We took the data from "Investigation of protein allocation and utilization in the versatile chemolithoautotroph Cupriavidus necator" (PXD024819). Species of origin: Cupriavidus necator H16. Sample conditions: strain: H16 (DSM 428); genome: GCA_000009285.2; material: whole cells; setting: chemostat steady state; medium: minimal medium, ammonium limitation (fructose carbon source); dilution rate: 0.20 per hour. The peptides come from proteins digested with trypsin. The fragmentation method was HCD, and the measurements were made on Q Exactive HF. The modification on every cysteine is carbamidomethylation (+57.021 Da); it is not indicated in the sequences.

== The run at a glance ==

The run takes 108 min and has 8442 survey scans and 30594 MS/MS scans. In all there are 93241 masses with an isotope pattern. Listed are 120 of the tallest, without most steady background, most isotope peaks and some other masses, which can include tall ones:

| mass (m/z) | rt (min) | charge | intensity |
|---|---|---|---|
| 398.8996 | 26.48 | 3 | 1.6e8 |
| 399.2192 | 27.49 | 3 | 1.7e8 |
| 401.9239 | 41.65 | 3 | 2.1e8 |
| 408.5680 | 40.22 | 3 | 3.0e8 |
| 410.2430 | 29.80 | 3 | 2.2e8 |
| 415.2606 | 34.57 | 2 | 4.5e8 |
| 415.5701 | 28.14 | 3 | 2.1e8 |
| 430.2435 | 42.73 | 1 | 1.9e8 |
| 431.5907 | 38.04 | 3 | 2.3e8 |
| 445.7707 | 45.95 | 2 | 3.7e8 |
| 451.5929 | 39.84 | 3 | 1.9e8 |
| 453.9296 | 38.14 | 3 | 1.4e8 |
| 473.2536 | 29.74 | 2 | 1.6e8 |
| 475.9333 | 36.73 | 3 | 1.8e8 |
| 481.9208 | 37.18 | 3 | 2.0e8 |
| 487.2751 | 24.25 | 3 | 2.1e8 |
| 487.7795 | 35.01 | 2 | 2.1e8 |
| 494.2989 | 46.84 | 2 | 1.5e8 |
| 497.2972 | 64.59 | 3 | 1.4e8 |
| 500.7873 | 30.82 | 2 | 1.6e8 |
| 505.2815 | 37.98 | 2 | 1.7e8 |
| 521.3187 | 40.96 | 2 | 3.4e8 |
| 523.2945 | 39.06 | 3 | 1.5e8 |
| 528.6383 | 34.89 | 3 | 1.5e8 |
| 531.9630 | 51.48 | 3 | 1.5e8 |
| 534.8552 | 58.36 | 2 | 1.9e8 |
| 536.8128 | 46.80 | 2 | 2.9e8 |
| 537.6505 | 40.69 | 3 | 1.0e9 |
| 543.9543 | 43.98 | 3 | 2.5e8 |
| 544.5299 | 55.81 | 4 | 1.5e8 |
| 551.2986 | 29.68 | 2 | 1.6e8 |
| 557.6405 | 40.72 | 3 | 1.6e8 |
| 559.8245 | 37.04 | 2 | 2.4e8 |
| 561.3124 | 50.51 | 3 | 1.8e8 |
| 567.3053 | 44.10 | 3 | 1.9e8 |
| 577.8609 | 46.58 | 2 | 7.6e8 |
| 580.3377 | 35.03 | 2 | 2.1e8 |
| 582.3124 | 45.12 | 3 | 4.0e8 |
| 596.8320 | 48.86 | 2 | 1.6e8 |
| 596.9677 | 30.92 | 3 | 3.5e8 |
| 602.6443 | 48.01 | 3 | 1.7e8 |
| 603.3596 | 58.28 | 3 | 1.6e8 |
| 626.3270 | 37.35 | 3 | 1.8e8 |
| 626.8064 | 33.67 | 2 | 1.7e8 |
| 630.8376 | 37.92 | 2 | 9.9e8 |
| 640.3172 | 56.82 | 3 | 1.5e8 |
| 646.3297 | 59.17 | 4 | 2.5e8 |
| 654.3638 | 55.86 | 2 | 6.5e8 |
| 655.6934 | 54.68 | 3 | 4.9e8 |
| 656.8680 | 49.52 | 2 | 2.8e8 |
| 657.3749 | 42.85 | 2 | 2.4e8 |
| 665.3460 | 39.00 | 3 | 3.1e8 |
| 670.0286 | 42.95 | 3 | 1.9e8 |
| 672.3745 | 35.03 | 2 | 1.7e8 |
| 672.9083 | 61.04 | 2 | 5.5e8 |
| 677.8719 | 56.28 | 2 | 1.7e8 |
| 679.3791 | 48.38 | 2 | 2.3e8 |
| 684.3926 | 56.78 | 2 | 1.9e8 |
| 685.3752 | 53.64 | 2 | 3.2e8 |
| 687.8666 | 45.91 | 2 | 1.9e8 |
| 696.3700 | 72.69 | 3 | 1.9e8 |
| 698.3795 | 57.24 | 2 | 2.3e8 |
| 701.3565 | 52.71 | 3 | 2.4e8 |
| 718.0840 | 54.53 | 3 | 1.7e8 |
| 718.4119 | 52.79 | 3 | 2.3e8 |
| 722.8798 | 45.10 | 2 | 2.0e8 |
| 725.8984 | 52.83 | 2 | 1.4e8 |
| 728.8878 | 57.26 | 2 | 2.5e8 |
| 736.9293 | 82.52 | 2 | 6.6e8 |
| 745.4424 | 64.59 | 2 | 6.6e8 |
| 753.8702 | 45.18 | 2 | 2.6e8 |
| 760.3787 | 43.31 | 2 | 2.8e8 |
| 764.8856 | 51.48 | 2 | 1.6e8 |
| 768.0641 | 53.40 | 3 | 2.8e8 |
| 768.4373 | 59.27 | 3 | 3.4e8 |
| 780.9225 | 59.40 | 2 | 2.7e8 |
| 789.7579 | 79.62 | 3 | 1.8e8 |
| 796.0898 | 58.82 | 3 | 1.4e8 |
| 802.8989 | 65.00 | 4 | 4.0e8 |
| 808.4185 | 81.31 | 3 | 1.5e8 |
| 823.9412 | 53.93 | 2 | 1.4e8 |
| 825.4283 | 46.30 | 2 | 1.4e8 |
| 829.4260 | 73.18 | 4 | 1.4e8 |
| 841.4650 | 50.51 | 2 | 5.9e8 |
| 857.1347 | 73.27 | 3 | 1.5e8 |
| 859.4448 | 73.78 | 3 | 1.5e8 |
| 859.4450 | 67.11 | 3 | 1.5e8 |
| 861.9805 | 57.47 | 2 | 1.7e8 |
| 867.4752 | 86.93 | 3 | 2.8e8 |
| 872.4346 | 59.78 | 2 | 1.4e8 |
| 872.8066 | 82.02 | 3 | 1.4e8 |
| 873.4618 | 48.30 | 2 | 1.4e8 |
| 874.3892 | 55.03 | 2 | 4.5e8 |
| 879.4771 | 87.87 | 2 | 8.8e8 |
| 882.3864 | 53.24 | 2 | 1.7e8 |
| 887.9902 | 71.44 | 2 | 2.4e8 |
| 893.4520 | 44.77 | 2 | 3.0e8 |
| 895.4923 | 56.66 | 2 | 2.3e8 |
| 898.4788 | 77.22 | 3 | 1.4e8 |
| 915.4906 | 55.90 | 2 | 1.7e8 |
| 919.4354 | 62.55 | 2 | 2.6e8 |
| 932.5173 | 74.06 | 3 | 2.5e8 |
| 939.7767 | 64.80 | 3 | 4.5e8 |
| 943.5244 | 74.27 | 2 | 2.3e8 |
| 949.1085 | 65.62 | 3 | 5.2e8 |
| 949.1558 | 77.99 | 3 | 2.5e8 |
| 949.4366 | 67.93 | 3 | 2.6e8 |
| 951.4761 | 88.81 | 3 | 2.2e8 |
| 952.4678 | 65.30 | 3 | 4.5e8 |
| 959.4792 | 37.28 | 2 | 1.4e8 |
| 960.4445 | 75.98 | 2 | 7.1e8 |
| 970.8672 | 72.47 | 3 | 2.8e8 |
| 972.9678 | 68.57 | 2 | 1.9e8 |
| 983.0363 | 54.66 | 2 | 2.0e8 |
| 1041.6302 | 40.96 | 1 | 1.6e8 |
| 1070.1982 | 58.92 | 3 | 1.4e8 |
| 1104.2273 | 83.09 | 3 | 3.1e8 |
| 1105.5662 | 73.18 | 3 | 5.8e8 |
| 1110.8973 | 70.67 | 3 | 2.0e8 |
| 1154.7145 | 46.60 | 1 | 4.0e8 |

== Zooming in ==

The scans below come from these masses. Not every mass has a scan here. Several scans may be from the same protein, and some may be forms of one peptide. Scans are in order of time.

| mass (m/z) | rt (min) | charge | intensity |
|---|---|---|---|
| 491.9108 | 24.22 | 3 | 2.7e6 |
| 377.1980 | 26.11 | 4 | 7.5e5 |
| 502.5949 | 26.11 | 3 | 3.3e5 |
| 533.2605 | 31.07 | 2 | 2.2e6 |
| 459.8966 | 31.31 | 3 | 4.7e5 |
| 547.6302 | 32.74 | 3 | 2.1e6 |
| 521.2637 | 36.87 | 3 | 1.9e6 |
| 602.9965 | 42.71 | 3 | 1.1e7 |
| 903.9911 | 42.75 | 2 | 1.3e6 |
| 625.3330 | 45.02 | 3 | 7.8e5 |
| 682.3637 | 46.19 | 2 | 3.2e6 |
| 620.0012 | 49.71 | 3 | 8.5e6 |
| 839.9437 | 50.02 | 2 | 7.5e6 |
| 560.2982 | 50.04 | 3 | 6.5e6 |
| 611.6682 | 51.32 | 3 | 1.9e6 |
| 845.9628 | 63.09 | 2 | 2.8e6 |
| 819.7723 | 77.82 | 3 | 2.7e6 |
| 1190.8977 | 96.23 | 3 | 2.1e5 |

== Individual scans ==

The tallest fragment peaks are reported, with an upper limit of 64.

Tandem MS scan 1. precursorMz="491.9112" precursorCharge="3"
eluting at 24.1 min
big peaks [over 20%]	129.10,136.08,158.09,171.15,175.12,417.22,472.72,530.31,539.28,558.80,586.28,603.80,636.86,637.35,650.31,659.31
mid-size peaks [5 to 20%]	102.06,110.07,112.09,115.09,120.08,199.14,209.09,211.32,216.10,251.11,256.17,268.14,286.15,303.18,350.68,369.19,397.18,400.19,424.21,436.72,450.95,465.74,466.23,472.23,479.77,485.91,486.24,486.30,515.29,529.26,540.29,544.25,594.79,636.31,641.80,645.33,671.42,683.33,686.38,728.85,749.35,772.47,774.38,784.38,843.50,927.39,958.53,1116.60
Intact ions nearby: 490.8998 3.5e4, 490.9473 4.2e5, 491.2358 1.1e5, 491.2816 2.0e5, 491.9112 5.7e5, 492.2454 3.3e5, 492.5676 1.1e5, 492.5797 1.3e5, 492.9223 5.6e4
Peak assignments:
175.12 y1
303.18 y2
417.22 y3
530.31 y4
645.33 y5
774.38 y6
465.74 y7 2+
539.28 y8 2+
603.80 y9 2+
268.14 b2
397.18 b3
544.25 b4
350.68 b5 2+
472.72 b7 2+
529.26 b8 2+
586.28 b9 2+
650.31 b10 2+
158.09 y1-NH3
286.15 y2-NH3
400.19 y3-NH3
594.79 y9-H2O 2+
251.11 b2-NH3
683.33 b5-NH3
927.39 b7-NH3
641.80 b10-NH3 2+
369.19 a3
485.91 p-H2O 3+
486.24 p-NH3 3+
102.06 E immonium
112.09 R-NH3 immonium
120.08 F immonium
Top hit: (-17.03)-QREFREDLNQR - 0.99
Probable co-eluting peptide: VVGVSADATGKPITR (3+, m/z 490.95): b2 199.14, b3 256.17, y4 486.30, y6 671.42, y7 772.47, y8 843.50, y9 958.53, y11 1116.60

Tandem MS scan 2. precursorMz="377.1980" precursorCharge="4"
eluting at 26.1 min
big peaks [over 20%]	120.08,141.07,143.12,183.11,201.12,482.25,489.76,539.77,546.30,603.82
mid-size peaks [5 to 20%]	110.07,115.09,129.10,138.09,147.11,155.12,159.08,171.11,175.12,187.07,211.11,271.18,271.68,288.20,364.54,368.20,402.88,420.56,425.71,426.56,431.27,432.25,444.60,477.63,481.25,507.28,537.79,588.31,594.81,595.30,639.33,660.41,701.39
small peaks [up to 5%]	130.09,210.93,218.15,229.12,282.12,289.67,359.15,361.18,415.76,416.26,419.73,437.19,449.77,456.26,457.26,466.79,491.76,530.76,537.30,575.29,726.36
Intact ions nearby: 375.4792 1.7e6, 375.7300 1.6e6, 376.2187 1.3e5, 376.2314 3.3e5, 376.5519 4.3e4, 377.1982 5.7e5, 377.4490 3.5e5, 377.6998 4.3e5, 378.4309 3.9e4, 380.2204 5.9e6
Peak assignments:
147.11 y1
431.27 y3
289.67 y4 2+
432.25 y6 2+
489.76 y7 2+
546.30 y8 2+
364.54 y8 3+
603.82 y9 2+
402.88 y9 3+
639.33 y10 2+
426.56 y10 3+
229.12 b2
129.10 y1-H2O
130.09 y1-NH3
481.25 y7-NH3 2+
537.30 y8-H2O 2+
537.79 y8-NH3 2+
594.81 y9-H2O 2+
595.30 y9-NH3 2+
211.11 b2-H2O
201.12 a2
143.12 int(VA-CO)
159.08 int(AD-CO)
171.11 int(VA)
187.07 int(AD)
120.08 F immonium
Top hit: EVADLDREFQRK - 0.99

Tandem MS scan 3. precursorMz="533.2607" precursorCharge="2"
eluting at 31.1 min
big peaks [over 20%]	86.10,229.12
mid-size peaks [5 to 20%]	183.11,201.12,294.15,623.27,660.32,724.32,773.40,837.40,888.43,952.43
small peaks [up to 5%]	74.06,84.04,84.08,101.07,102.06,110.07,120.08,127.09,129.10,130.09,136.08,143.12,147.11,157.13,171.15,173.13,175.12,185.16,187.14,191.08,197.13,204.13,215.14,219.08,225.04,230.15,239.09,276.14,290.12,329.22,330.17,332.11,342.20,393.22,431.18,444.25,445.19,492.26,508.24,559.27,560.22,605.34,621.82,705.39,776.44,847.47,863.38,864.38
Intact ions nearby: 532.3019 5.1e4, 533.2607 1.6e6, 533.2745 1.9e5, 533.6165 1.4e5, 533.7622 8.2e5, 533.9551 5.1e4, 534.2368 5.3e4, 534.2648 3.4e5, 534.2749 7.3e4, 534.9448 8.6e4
Peak assignments:
147.11 y1
294.15 y2
393.22 y3
508.24 y4
623.27 y5
724.32 y6
837.40 y7
952.43 y8
229.12 b2
342.20 b3
129.10 y1-H2O
130.09 y1-NH3
230.15 y2-CH4SO
276.14 y2-H2O
329.22 y3-CH4SO
444.25 y4-CH4SO
559.27 y5-CH4SO
660.32 y6-CH4SO
773.40 y7-CH4SO
888.43 y8-CH4SO
201.12 a2
187.14 int(IT-CO)
197.13 int(IT-H2O)
215.14 int(IT)
330.17 int(DIT)
332.11 int(TDD)
431.18 int(TDDV)
445.19 int(DITD)
74.06 T immonium
84.08 K-NH3 immonium
86.10 L/I immonium
Top hit: IDITDDVM(+15.99)K - 0.99

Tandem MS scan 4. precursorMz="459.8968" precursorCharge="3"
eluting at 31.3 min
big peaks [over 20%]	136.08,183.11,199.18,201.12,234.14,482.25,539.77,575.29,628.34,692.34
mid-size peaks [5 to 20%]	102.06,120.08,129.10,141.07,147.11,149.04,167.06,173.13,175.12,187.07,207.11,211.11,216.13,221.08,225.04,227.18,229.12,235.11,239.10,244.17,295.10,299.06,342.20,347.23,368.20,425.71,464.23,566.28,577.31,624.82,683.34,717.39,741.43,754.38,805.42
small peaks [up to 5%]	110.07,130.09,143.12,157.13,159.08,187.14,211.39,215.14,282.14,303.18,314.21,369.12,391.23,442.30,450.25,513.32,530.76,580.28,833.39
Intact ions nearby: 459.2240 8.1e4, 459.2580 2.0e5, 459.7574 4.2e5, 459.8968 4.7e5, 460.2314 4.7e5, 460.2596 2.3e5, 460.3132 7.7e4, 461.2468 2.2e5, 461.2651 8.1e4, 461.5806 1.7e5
Relative to scan 2, the neutral mass is about 128.09 Da lighter. The peaks in common include scan 2's b2. Moved by the same mass, divided by the ion's charge: that scan's y3 to 303.18 (y2 here), y6 2+ to 368.20 (y5 2+ here), y7 2+ to 425.71 (y6 2+ here), y8 2+ to 482.25 (y7 2+ here), y9 2+ to 539.77 (y8 2+ here).
Peak assignments:
175.12 y1
303.18 y2
450.25 y3
368.20 y5 2+
425.71 y6 2+
482.25 y7 2+
539.77 y8 2+
575.29 y9 2+
624.82 y10 2+
229.12 b2
833.39 y6-NH3
530.76 y8-H2O 2+
566.28 y9-H2O 2+
211.11 b2-H2O
282.14 b3-H2O
102.06 a1
201.12 a2
120.08 F immonium
Top hit: EVADLDREFQR - 0.99

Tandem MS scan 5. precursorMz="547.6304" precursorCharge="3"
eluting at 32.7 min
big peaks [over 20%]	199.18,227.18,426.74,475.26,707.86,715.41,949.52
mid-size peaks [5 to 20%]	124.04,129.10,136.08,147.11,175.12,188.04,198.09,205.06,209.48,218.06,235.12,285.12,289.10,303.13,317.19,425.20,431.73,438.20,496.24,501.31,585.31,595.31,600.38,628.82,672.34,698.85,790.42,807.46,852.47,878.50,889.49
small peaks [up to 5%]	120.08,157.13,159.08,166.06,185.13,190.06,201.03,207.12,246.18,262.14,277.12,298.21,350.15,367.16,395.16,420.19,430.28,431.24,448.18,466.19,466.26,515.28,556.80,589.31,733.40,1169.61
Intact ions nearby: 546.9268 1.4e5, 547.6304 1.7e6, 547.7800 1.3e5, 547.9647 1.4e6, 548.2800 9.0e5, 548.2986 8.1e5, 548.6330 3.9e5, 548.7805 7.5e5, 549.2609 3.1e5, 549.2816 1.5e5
Peak assignments:
175.12 y1
317.19 y3
430.28 y4
501.31 y5
600.38 y6
715.41 y7
852.47 y8
426.74 y8 2+
949.52 y9
475.26 y9 2+
556.80 y10 2+
1169.61 y11
585.31 y11 2+
628.82 y12 2+
672.34 y13 2+
707.86 y14 2+
227.18 b2
298.21 b3
466.26 y9-H2O 2+
698.85 y14-H2O 2+
199.18 a2
157.13 int(IA-CO)
159.08 int(AS)
185.13 int(IA)
207.12 int(PH-CO)
235.12 int(PH)
303.13 int(ASSG)
350.15 int(PHD)
395.16 int(SSGY)
136.08 Y immonium
Top hit: LIASSGYPHDVAIAAR - 0.99
Probable co-eluting peptide: GCAVLVAYDK (2+, m/z 548.28): y1 147.11, b2 218.06, y2 262.14, b3 289.10, y3 425.20, y4 496.24, y5 595.31, y7 807.46, y8 878.50

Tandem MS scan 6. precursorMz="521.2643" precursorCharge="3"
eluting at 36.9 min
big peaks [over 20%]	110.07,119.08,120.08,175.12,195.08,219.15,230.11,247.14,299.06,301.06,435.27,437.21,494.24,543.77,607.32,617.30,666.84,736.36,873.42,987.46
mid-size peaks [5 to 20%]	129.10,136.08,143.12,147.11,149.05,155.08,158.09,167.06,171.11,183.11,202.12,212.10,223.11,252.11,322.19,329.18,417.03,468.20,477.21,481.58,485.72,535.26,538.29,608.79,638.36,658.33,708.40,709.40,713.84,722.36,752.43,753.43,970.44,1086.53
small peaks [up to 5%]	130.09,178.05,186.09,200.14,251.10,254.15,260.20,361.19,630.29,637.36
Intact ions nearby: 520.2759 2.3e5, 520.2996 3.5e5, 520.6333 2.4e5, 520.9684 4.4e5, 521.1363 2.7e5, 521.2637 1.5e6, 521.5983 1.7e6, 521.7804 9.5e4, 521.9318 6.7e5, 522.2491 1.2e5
Peak assignments:
175.12 y1
322.19 y2
435.27 y3
607.32 y5
736.36 y6
873.42 y7
437.21 y7 2+
987.46 y8
494.24 y8 2+
1086.53 y9
543.77 y9 2+
617.30 y10 2+
666.84 y11 2+
230.11 b2
329.18 b3
158.09 y1-NH3
970.44 y8-NH3
485.72 y8-NH3 2+
535.26 y9-NH3 2+
608.79 y10-NH3 2+
658.33 y11-NH3 2+
722.36 y12-NH3 2+
212.10 b2-H2O
202.12 a2
219.15 int(VF-CO)
247.14 int(VF)
252.11 int(NH)
361.19 int(FVN)
110.07 H immonium
120.08 F immonium
Top hit: TQVFVNHEGDLFR - 0.99

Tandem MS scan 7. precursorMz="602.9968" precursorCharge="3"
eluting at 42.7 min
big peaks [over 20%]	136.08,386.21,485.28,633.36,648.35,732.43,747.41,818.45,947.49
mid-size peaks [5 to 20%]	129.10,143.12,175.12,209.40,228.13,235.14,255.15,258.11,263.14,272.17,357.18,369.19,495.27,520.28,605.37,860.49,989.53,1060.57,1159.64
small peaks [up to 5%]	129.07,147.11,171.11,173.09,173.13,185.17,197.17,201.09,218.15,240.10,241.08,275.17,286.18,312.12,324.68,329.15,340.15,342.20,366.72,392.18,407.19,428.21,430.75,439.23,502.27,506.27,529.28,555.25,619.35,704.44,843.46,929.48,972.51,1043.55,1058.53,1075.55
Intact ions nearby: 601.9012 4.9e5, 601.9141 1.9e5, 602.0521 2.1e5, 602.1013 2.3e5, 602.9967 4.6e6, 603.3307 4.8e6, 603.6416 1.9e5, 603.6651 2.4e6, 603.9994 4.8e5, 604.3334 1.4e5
Peak assignments:
175.12 y1
272.17 y2
386.21 y3
485.28 y4
648.35 y5
324.68 y5 2+
747.41 y6
818.45 y7
947.49 y8
1075.55 y9
407.19 b3
520.28 b4
633.36 b5
732.43 b6
366.72 b6 2+
860.49 b7
430.75 b7 2+
989.53 b8
495.27 b8 2+
1060.57 b9
1159.64 b10
255.15 y2-NH3
369.19 y3-NH3
929.48 y8-H2O
1058.53 y9-NH3
529.28 y9-H2O 2+
502.27 b4-H2O
843.46 b7-NH3
972.51 b8-NH3
1043.55 b9-NH3
605.37 a5
704.44 a6
143.12 int(AV-CO)
171.11 int(AV)
173.09 int(EA-CO)
201.09 int(EA)
228.13 int(VQ)
235.14 int(VY-CO)
240.10 int(QE-H2O)
258.11 int(QE)
263.14 int(VY)
329.15 int(QEA)
342.20 int(DLI)
357.18 int(VQE)
392.18 int(YDL)
428.21 int(VQEA)
136.08 Y immonium
Top hit: KYDLIVQEAVYVNPR - 0.99

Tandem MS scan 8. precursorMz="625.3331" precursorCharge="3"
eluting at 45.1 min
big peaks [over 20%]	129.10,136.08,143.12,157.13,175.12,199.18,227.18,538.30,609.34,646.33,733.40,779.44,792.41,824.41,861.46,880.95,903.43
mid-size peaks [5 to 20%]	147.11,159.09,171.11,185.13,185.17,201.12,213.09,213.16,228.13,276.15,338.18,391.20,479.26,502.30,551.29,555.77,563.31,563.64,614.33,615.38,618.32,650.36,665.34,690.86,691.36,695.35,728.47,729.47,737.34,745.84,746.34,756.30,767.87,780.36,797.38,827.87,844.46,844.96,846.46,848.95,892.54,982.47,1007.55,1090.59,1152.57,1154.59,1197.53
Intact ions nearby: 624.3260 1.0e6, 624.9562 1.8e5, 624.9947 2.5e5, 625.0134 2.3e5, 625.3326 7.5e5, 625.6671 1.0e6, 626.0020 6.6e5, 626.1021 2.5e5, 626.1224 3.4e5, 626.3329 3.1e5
Peak assignments:
175.12 y1
338.18 y2
538.30 y4
609.34 y5
779.44 y7
1007.55 y9
1154.59 y10
646.33 y11 2+
767.87 y13 2+
824.41 y14 2+
880.95 y15 2+
227.18 b2
982.47 b8
1152.57 b10
1090.59 y10-CH4SO
614.33 y11-CH4SO 2+
792.41 y14-CH4SO 2+
848.95 y15-CH4SO 2+
199.18 a2
143.12 int(IG-CO)
157.13 int(LA-CO)
171.11 int(IG)
185.13 int(LA)
201.12 int(TV)
228.13 int(LN)
136.08 Y immonium
Top hit: ILLNEHM(+15.99)DIGLATVYR - 0.99

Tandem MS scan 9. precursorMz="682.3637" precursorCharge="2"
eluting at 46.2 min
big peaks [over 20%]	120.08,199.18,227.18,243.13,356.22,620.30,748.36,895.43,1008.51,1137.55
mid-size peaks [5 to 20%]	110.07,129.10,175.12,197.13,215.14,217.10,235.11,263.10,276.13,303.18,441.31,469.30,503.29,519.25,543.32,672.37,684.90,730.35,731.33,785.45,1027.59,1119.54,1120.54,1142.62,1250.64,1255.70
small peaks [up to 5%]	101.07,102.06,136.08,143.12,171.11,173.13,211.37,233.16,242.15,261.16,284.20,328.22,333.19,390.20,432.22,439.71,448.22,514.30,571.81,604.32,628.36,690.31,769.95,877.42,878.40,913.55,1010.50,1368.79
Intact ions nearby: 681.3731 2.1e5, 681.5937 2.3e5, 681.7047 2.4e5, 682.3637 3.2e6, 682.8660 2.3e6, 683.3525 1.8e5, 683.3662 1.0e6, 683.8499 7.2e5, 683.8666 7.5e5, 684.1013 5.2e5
Peak assignments:
175.12 y1
303.18 y2
432.22 y3
519.25 y4
620.30 y5
748.36 y6
895.43 y7
448.22 y7 2+
1008.51 y8
1137.55 y9
1250.64 y10
227.18 b2
356.22 b3
469.30 b4
730.35 y6-H2O
731.33 y6-NH3
877.42 y7-H2O
878.40 y7-NH3
439.71 y7-NH3 2+
1119.54 y9-H2O
199.18 a2
328.22 a3
441.31 a4
215.14 int(LE-CO)
233.16 int(IF-CO)
243.13 int(LE)
261.16 int(IF)
276.13 int(FQ)
390.20 int(EIF)
503.29 int(LEIF)
101.07 Q immonium
102.06 E immonium
120.08 F immonium
1120.54 y9-H2O isotope
Top hit: ILEIFQTSEQR - 0.99
Probable co-eluting peptide: FDGNAAVLLNNKLEPIGTR (3+, m/z 681.37): b2 263.10, y3 333.19, y5 543.32, y6 672.37, y7 785.45, y8 913.55, y9 1027.59

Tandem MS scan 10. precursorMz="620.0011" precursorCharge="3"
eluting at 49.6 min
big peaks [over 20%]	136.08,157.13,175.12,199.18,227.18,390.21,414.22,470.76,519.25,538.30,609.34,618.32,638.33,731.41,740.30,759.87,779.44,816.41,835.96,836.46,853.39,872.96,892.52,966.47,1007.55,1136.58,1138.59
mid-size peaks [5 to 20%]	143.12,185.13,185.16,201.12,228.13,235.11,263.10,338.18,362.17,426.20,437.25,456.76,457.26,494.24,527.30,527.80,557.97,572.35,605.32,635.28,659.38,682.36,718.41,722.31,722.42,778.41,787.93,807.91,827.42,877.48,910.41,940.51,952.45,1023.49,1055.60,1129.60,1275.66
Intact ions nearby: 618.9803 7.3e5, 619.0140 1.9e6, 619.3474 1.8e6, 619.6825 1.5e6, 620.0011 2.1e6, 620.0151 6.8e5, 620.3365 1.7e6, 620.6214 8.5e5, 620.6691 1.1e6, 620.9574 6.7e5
Against scan 8, the neutral mass is about 16.00 Da lighter. Shared peaks include that scan's b2, y1, y2, y4, y5, y7 and y9. Moved by the same mass, divided by the ion's charge: scan 8's b8 to 966.47, b10 to 1136.58, y10 to 1138.59, y11 2+ to 638.33, y13 2+ to 759.87.
Peak assignments:
175.12 y1
338.18 y2
437.25 y3
538.30 y4
609.34 y5
722.42 y6
779.44 y7
892.52 y8
1007.55 y9
1138.59 y10
1275.66 y11
638.33 y11 2+
759.87 y13 2+
816.41 y14 2+
872.96 y15 2+
227.18 b2
966.47 b8
1136.58 b10
807.91 y14-NH3 2+
199.18 a2
157.13 int(LA-CO)
185.13 int(LA)
201.12 int(TV)
228.13 int(LN)
494.24 int(LNEH)
136.08 Y immonium
Top hit: ILLNEHMDIGLATVYR - 0.99

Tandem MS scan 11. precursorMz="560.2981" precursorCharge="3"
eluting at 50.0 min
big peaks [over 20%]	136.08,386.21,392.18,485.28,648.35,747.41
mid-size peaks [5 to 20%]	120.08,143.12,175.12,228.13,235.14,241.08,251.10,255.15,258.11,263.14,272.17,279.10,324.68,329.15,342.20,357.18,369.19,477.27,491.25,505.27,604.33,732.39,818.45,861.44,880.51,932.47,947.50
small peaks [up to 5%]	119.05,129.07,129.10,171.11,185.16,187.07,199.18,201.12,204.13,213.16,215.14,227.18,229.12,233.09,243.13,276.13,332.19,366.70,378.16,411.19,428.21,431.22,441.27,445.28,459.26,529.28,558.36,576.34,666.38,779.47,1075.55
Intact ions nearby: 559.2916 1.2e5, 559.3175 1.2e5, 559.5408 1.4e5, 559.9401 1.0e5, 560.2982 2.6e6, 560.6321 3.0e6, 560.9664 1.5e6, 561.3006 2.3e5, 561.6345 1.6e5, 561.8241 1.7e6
Against scan 7, the neutral mass is about 128.10 Da lighter. The peaks in common include scan 7's y3, y4, y5, y5 2+, y6, y7, y8 and y9. Shifted by that mass: that scan's b3 to 279.10 (b2 here), b4 to 392.18 (b3 here), b5 to 505.27 (b4 here), b6 to 604.33 (b5 here), b7 to 732.39 (b6 here).
Peak assignments:
175.12 y1
272.17 y2
386.21 y3
485.28 y4
648.35 y5
324.68 y5 2+
747.41 y6
818.45 y7
947.50 y8
1075.55 y9
279.10 b2
392.18 b3
505.27 b4
604.33 b5
732.39 b6
861.44 b7
932.47 b8
255.15 y2-NH3
369.19 y3-NH3
529.28 y9-H2O 2+
251.10 a2
477.27 a4
576.34 a5
143.12 int(AV-CO)
171.11 int(AV)
185.16 int(IV-CO)
199.18 int(LI-CO)
201.12 int(DL-CO)
213.16 int(IV)
227.18 int(LI)
228.13 int(VQ)
229.12 int(DL)
235.14 int(VY-CO)
258.11 int(QE)
263.14 int(VY)
329.15 int(QEA)
342.20 int(DLI)
357.18 int(VQE)
428.21 int(VQEA)
441.27 int(DLIV)
136.08 Y immonium
Top hit: YDLIVQEAVYVNPR - 0.99

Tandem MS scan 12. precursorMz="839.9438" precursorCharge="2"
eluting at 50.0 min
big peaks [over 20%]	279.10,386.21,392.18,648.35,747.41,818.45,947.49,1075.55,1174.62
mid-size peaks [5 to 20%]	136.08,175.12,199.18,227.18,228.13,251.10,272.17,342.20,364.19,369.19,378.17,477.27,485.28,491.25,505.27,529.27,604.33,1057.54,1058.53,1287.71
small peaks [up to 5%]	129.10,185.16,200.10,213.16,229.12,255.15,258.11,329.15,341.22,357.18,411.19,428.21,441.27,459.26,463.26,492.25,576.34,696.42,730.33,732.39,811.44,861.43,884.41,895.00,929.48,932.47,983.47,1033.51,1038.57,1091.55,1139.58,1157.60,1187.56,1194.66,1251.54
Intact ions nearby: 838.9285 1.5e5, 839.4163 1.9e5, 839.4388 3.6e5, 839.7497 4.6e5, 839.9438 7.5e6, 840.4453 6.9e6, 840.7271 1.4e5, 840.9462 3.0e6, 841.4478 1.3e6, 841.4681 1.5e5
The same neutral mass as scan 11, at another charge and at about the same time. The peaks in common include that scan's y2, y3, y4, y5, y6, y7, y8 and y9.
Peak assignments:
175.12 y1
272.17 y2
386.21 y3
485.28 y4
648.35 y5
747.41 y6
818.45 y7
947.49 y8
1075.55 y9
1174.62 y10
1287.71 y11
279.10 b2
392.18 b3
505.27 b4
604.33 b5
732.39 b6
861.43 b7
932.47 b8
255.15 y2-NH3
369.19 y3-NH3
929.48 y8-H2O
1057.54 y9-H2O
1058.53 y9-NH3
529.27 y9-H2O 2+
1157.60 y10-NH3
251.10 a2
364.19 a3
477.27 a4
576.34 a5
185.16 int(IV-CO)
199.18 int(LI-CO)
213.16 int(IV)
227.18 int(LI)
228.13 int(VQ)
229.12 int(DL)
258.11 int(QE)
329.15 int(QEA)
341.22 int(IVQ)
342.20 int(DLI)
357.18 int(VQE)
428.21 int(VQEA)
441.27 int(DLIV)
136.08 Y immonium
Top hit: YDLIVQEAVYVNPR - 0.99

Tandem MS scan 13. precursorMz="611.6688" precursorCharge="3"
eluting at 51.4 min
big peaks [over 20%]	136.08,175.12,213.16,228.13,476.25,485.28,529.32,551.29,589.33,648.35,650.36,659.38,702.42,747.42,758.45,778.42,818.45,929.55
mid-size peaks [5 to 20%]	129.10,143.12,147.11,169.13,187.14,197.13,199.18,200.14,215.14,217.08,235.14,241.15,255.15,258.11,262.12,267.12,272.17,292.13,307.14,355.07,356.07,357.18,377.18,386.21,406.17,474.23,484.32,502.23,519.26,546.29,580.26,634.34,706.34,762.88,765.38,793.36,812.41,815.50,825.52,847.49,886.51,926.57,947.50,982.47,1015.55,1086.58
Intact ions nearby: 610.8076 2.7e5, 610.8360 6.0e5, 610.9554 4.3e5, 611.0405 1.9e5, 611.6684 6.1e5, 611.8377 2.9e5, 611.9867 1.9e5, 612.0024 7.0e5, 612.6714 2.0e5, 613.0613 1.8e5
Peak assignments: none made
Top hit: not identified

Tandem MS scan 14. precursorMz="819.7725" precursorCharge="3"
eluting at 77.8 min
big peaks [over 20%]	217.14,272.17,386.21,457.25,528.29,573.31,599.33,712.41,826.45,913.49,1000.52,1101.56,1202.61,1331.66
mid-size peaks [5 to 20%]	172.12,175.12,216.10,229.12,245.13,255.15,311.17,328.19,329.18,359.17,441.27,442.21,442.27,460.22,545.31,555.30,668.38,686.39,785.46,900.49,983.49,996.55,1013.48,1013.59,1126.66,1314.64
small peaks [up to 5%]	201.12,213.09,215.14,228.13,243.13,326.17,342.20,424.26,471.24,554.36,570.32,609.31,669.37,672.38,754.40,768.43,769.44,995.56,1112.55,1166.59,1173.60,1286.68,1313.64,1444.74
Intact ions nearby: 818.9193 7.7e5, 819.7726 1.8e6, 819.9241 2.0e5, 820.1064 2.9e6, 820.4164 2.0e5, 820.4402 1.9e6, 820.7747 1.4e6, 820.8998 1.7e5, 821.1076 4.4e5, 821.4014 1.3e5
Peak assignments:
175.12 y1
272.17 y2
386.21 y3
457.25 y4
528.29 y5
599.33 y6
712.41 y7
826.45 y8
913.49 y9
1000.52 y10
1101.56 y11
1202.61 y12
1331.66 y13
1444.74 y14
245.13 b2
359.17 b3
460.22 b4
573.31 b5
686.39 b6
785.46 b7
900.49 b8
1126.66 b10
255.15 y2-NH3
983.49 y10-NH3
1313.64 y13-H2O
1314.64 y13-NH3
442.21 b4-H2O
555.30 b5-H2O
668.38 b6-H2O
669.37 b6-NH3
768.43 b7-NH3
995.56 b9-H2O
996.55 b9-NH3
217.14 a2
545.31 a5
201.12 int(DL-CO)
215.14 int(TL)
216.10 int(NT)
228.13 int(IN)
229.12 int(DL)
243.13 int(IE)
311.17 int(INT-H2O)
328.19 int(IVD)
329.18 int(INT)
342.20 int(DLI)
441.27 int(LIVD)
442.27 int(INTL)
471.24 int(DLIE)
Top hit: MINTLIVDLIETTSSNIAAANPR - 0.99

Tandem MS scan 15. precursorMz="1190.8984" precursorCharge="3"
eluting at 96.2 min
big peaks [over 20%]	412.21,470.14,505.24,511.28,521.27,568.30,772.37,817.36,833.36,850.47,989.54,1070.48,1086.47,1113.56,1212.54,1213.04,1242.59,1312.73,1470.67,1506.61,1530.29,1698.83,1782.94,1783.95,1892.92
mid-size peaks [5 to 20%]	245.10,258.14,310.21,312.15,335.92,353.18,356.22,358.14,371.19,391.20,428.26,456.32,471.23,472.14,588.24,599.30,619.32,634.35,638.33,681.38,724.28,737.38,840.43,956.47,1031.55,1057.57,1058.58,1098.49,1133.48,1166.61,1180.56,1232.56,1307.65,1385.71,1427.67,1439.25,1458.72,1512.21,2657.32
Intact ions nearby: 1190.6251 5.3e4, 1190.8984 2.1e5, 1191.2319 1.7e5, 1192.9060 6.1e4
Peak assignments: none made
Top hit: no reliable match

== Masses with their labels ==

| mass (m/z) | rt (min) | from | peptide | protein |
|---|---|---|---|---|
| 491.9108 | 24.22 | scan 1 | (-17.03)-QREFREDLNQR | Hypothetical outer membrane protein (Q0KA25) |
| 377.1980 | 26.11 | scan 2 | EVADLDREFQRK | Hypothetical outer membrane protein (Q0KA25) |
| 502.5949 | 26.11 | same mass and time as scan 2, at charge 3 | EVADLDREFQRK | Hypothetical outer membrane protein (Q0KA25) |
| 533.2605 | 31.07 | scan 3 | IDITDDVM(+15.99)K | Hypothetical outer membrane protein (Q0KA25) |
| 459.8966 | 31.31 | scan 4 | EVADLDREFQR | Hypothetical outer membrane protein (Q0KA25) |
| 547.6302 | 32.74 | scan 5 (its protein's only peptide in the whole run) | LIASSGYPHDVAIAAR | mccF (rests on one peptide) |
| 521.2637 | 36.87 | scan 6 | TQVFVNHEGDLFR | dgt |
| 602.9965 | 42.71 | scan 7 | KYDLIVQEAVYVNPR | Hypothetical outer membrane protein (Q0KA25) |
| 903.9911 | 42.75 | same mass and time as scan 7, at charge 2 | KYDLIVQEAVYVNPR | Hypothetical outer membrane protein (Q0KA25) |
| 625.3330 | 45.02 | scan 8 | ILLNEHM(+15.99)DIGLATVYR | fur |
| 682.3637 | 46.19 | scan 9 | ILEIFQTSEQR | fur |
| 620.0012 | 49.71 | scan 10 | ILLNEHMDIGLATVYR | fur |
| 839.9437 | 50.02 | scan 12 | YDLIVQEAVYVNPR | Hypothetical outer membrane protein (Q0KA25) |
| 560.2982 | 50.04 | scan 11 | YDLIVQEAVYVNPR | Hypothetical outer membrane protein (Q0KA25) |
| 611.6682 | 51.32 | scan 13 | unknown | - |
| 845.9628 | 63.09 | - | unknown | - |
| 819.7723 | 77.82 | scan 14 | MINTLIVDLIETTSSNIAAANPR | dgt |
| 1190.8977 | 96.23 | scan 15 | unknown | - |

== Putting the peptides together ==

- Scans 1, 2, 3, 4, 7, 11 and 12: 6 peptides of Hypothetical outer membrane protein (H16_A2046, Q0KA25). These scans cover residues 99-121 and 145-168 of its 175 residues.
- Scans 6 and 14: 2 peptides of Deoxyguanosinetriphosphate triphosphohydrolase-like protein (dgt, Q0K670). These scans cover residues 54-66 and 250-272 of its 378 residues.
- Scans 8, 9 and 10: 2 peptides of Ferric uptake regulation protein (fur, Q0K703). These scans cover residues 21-31 and 41-56 of its 143 residues.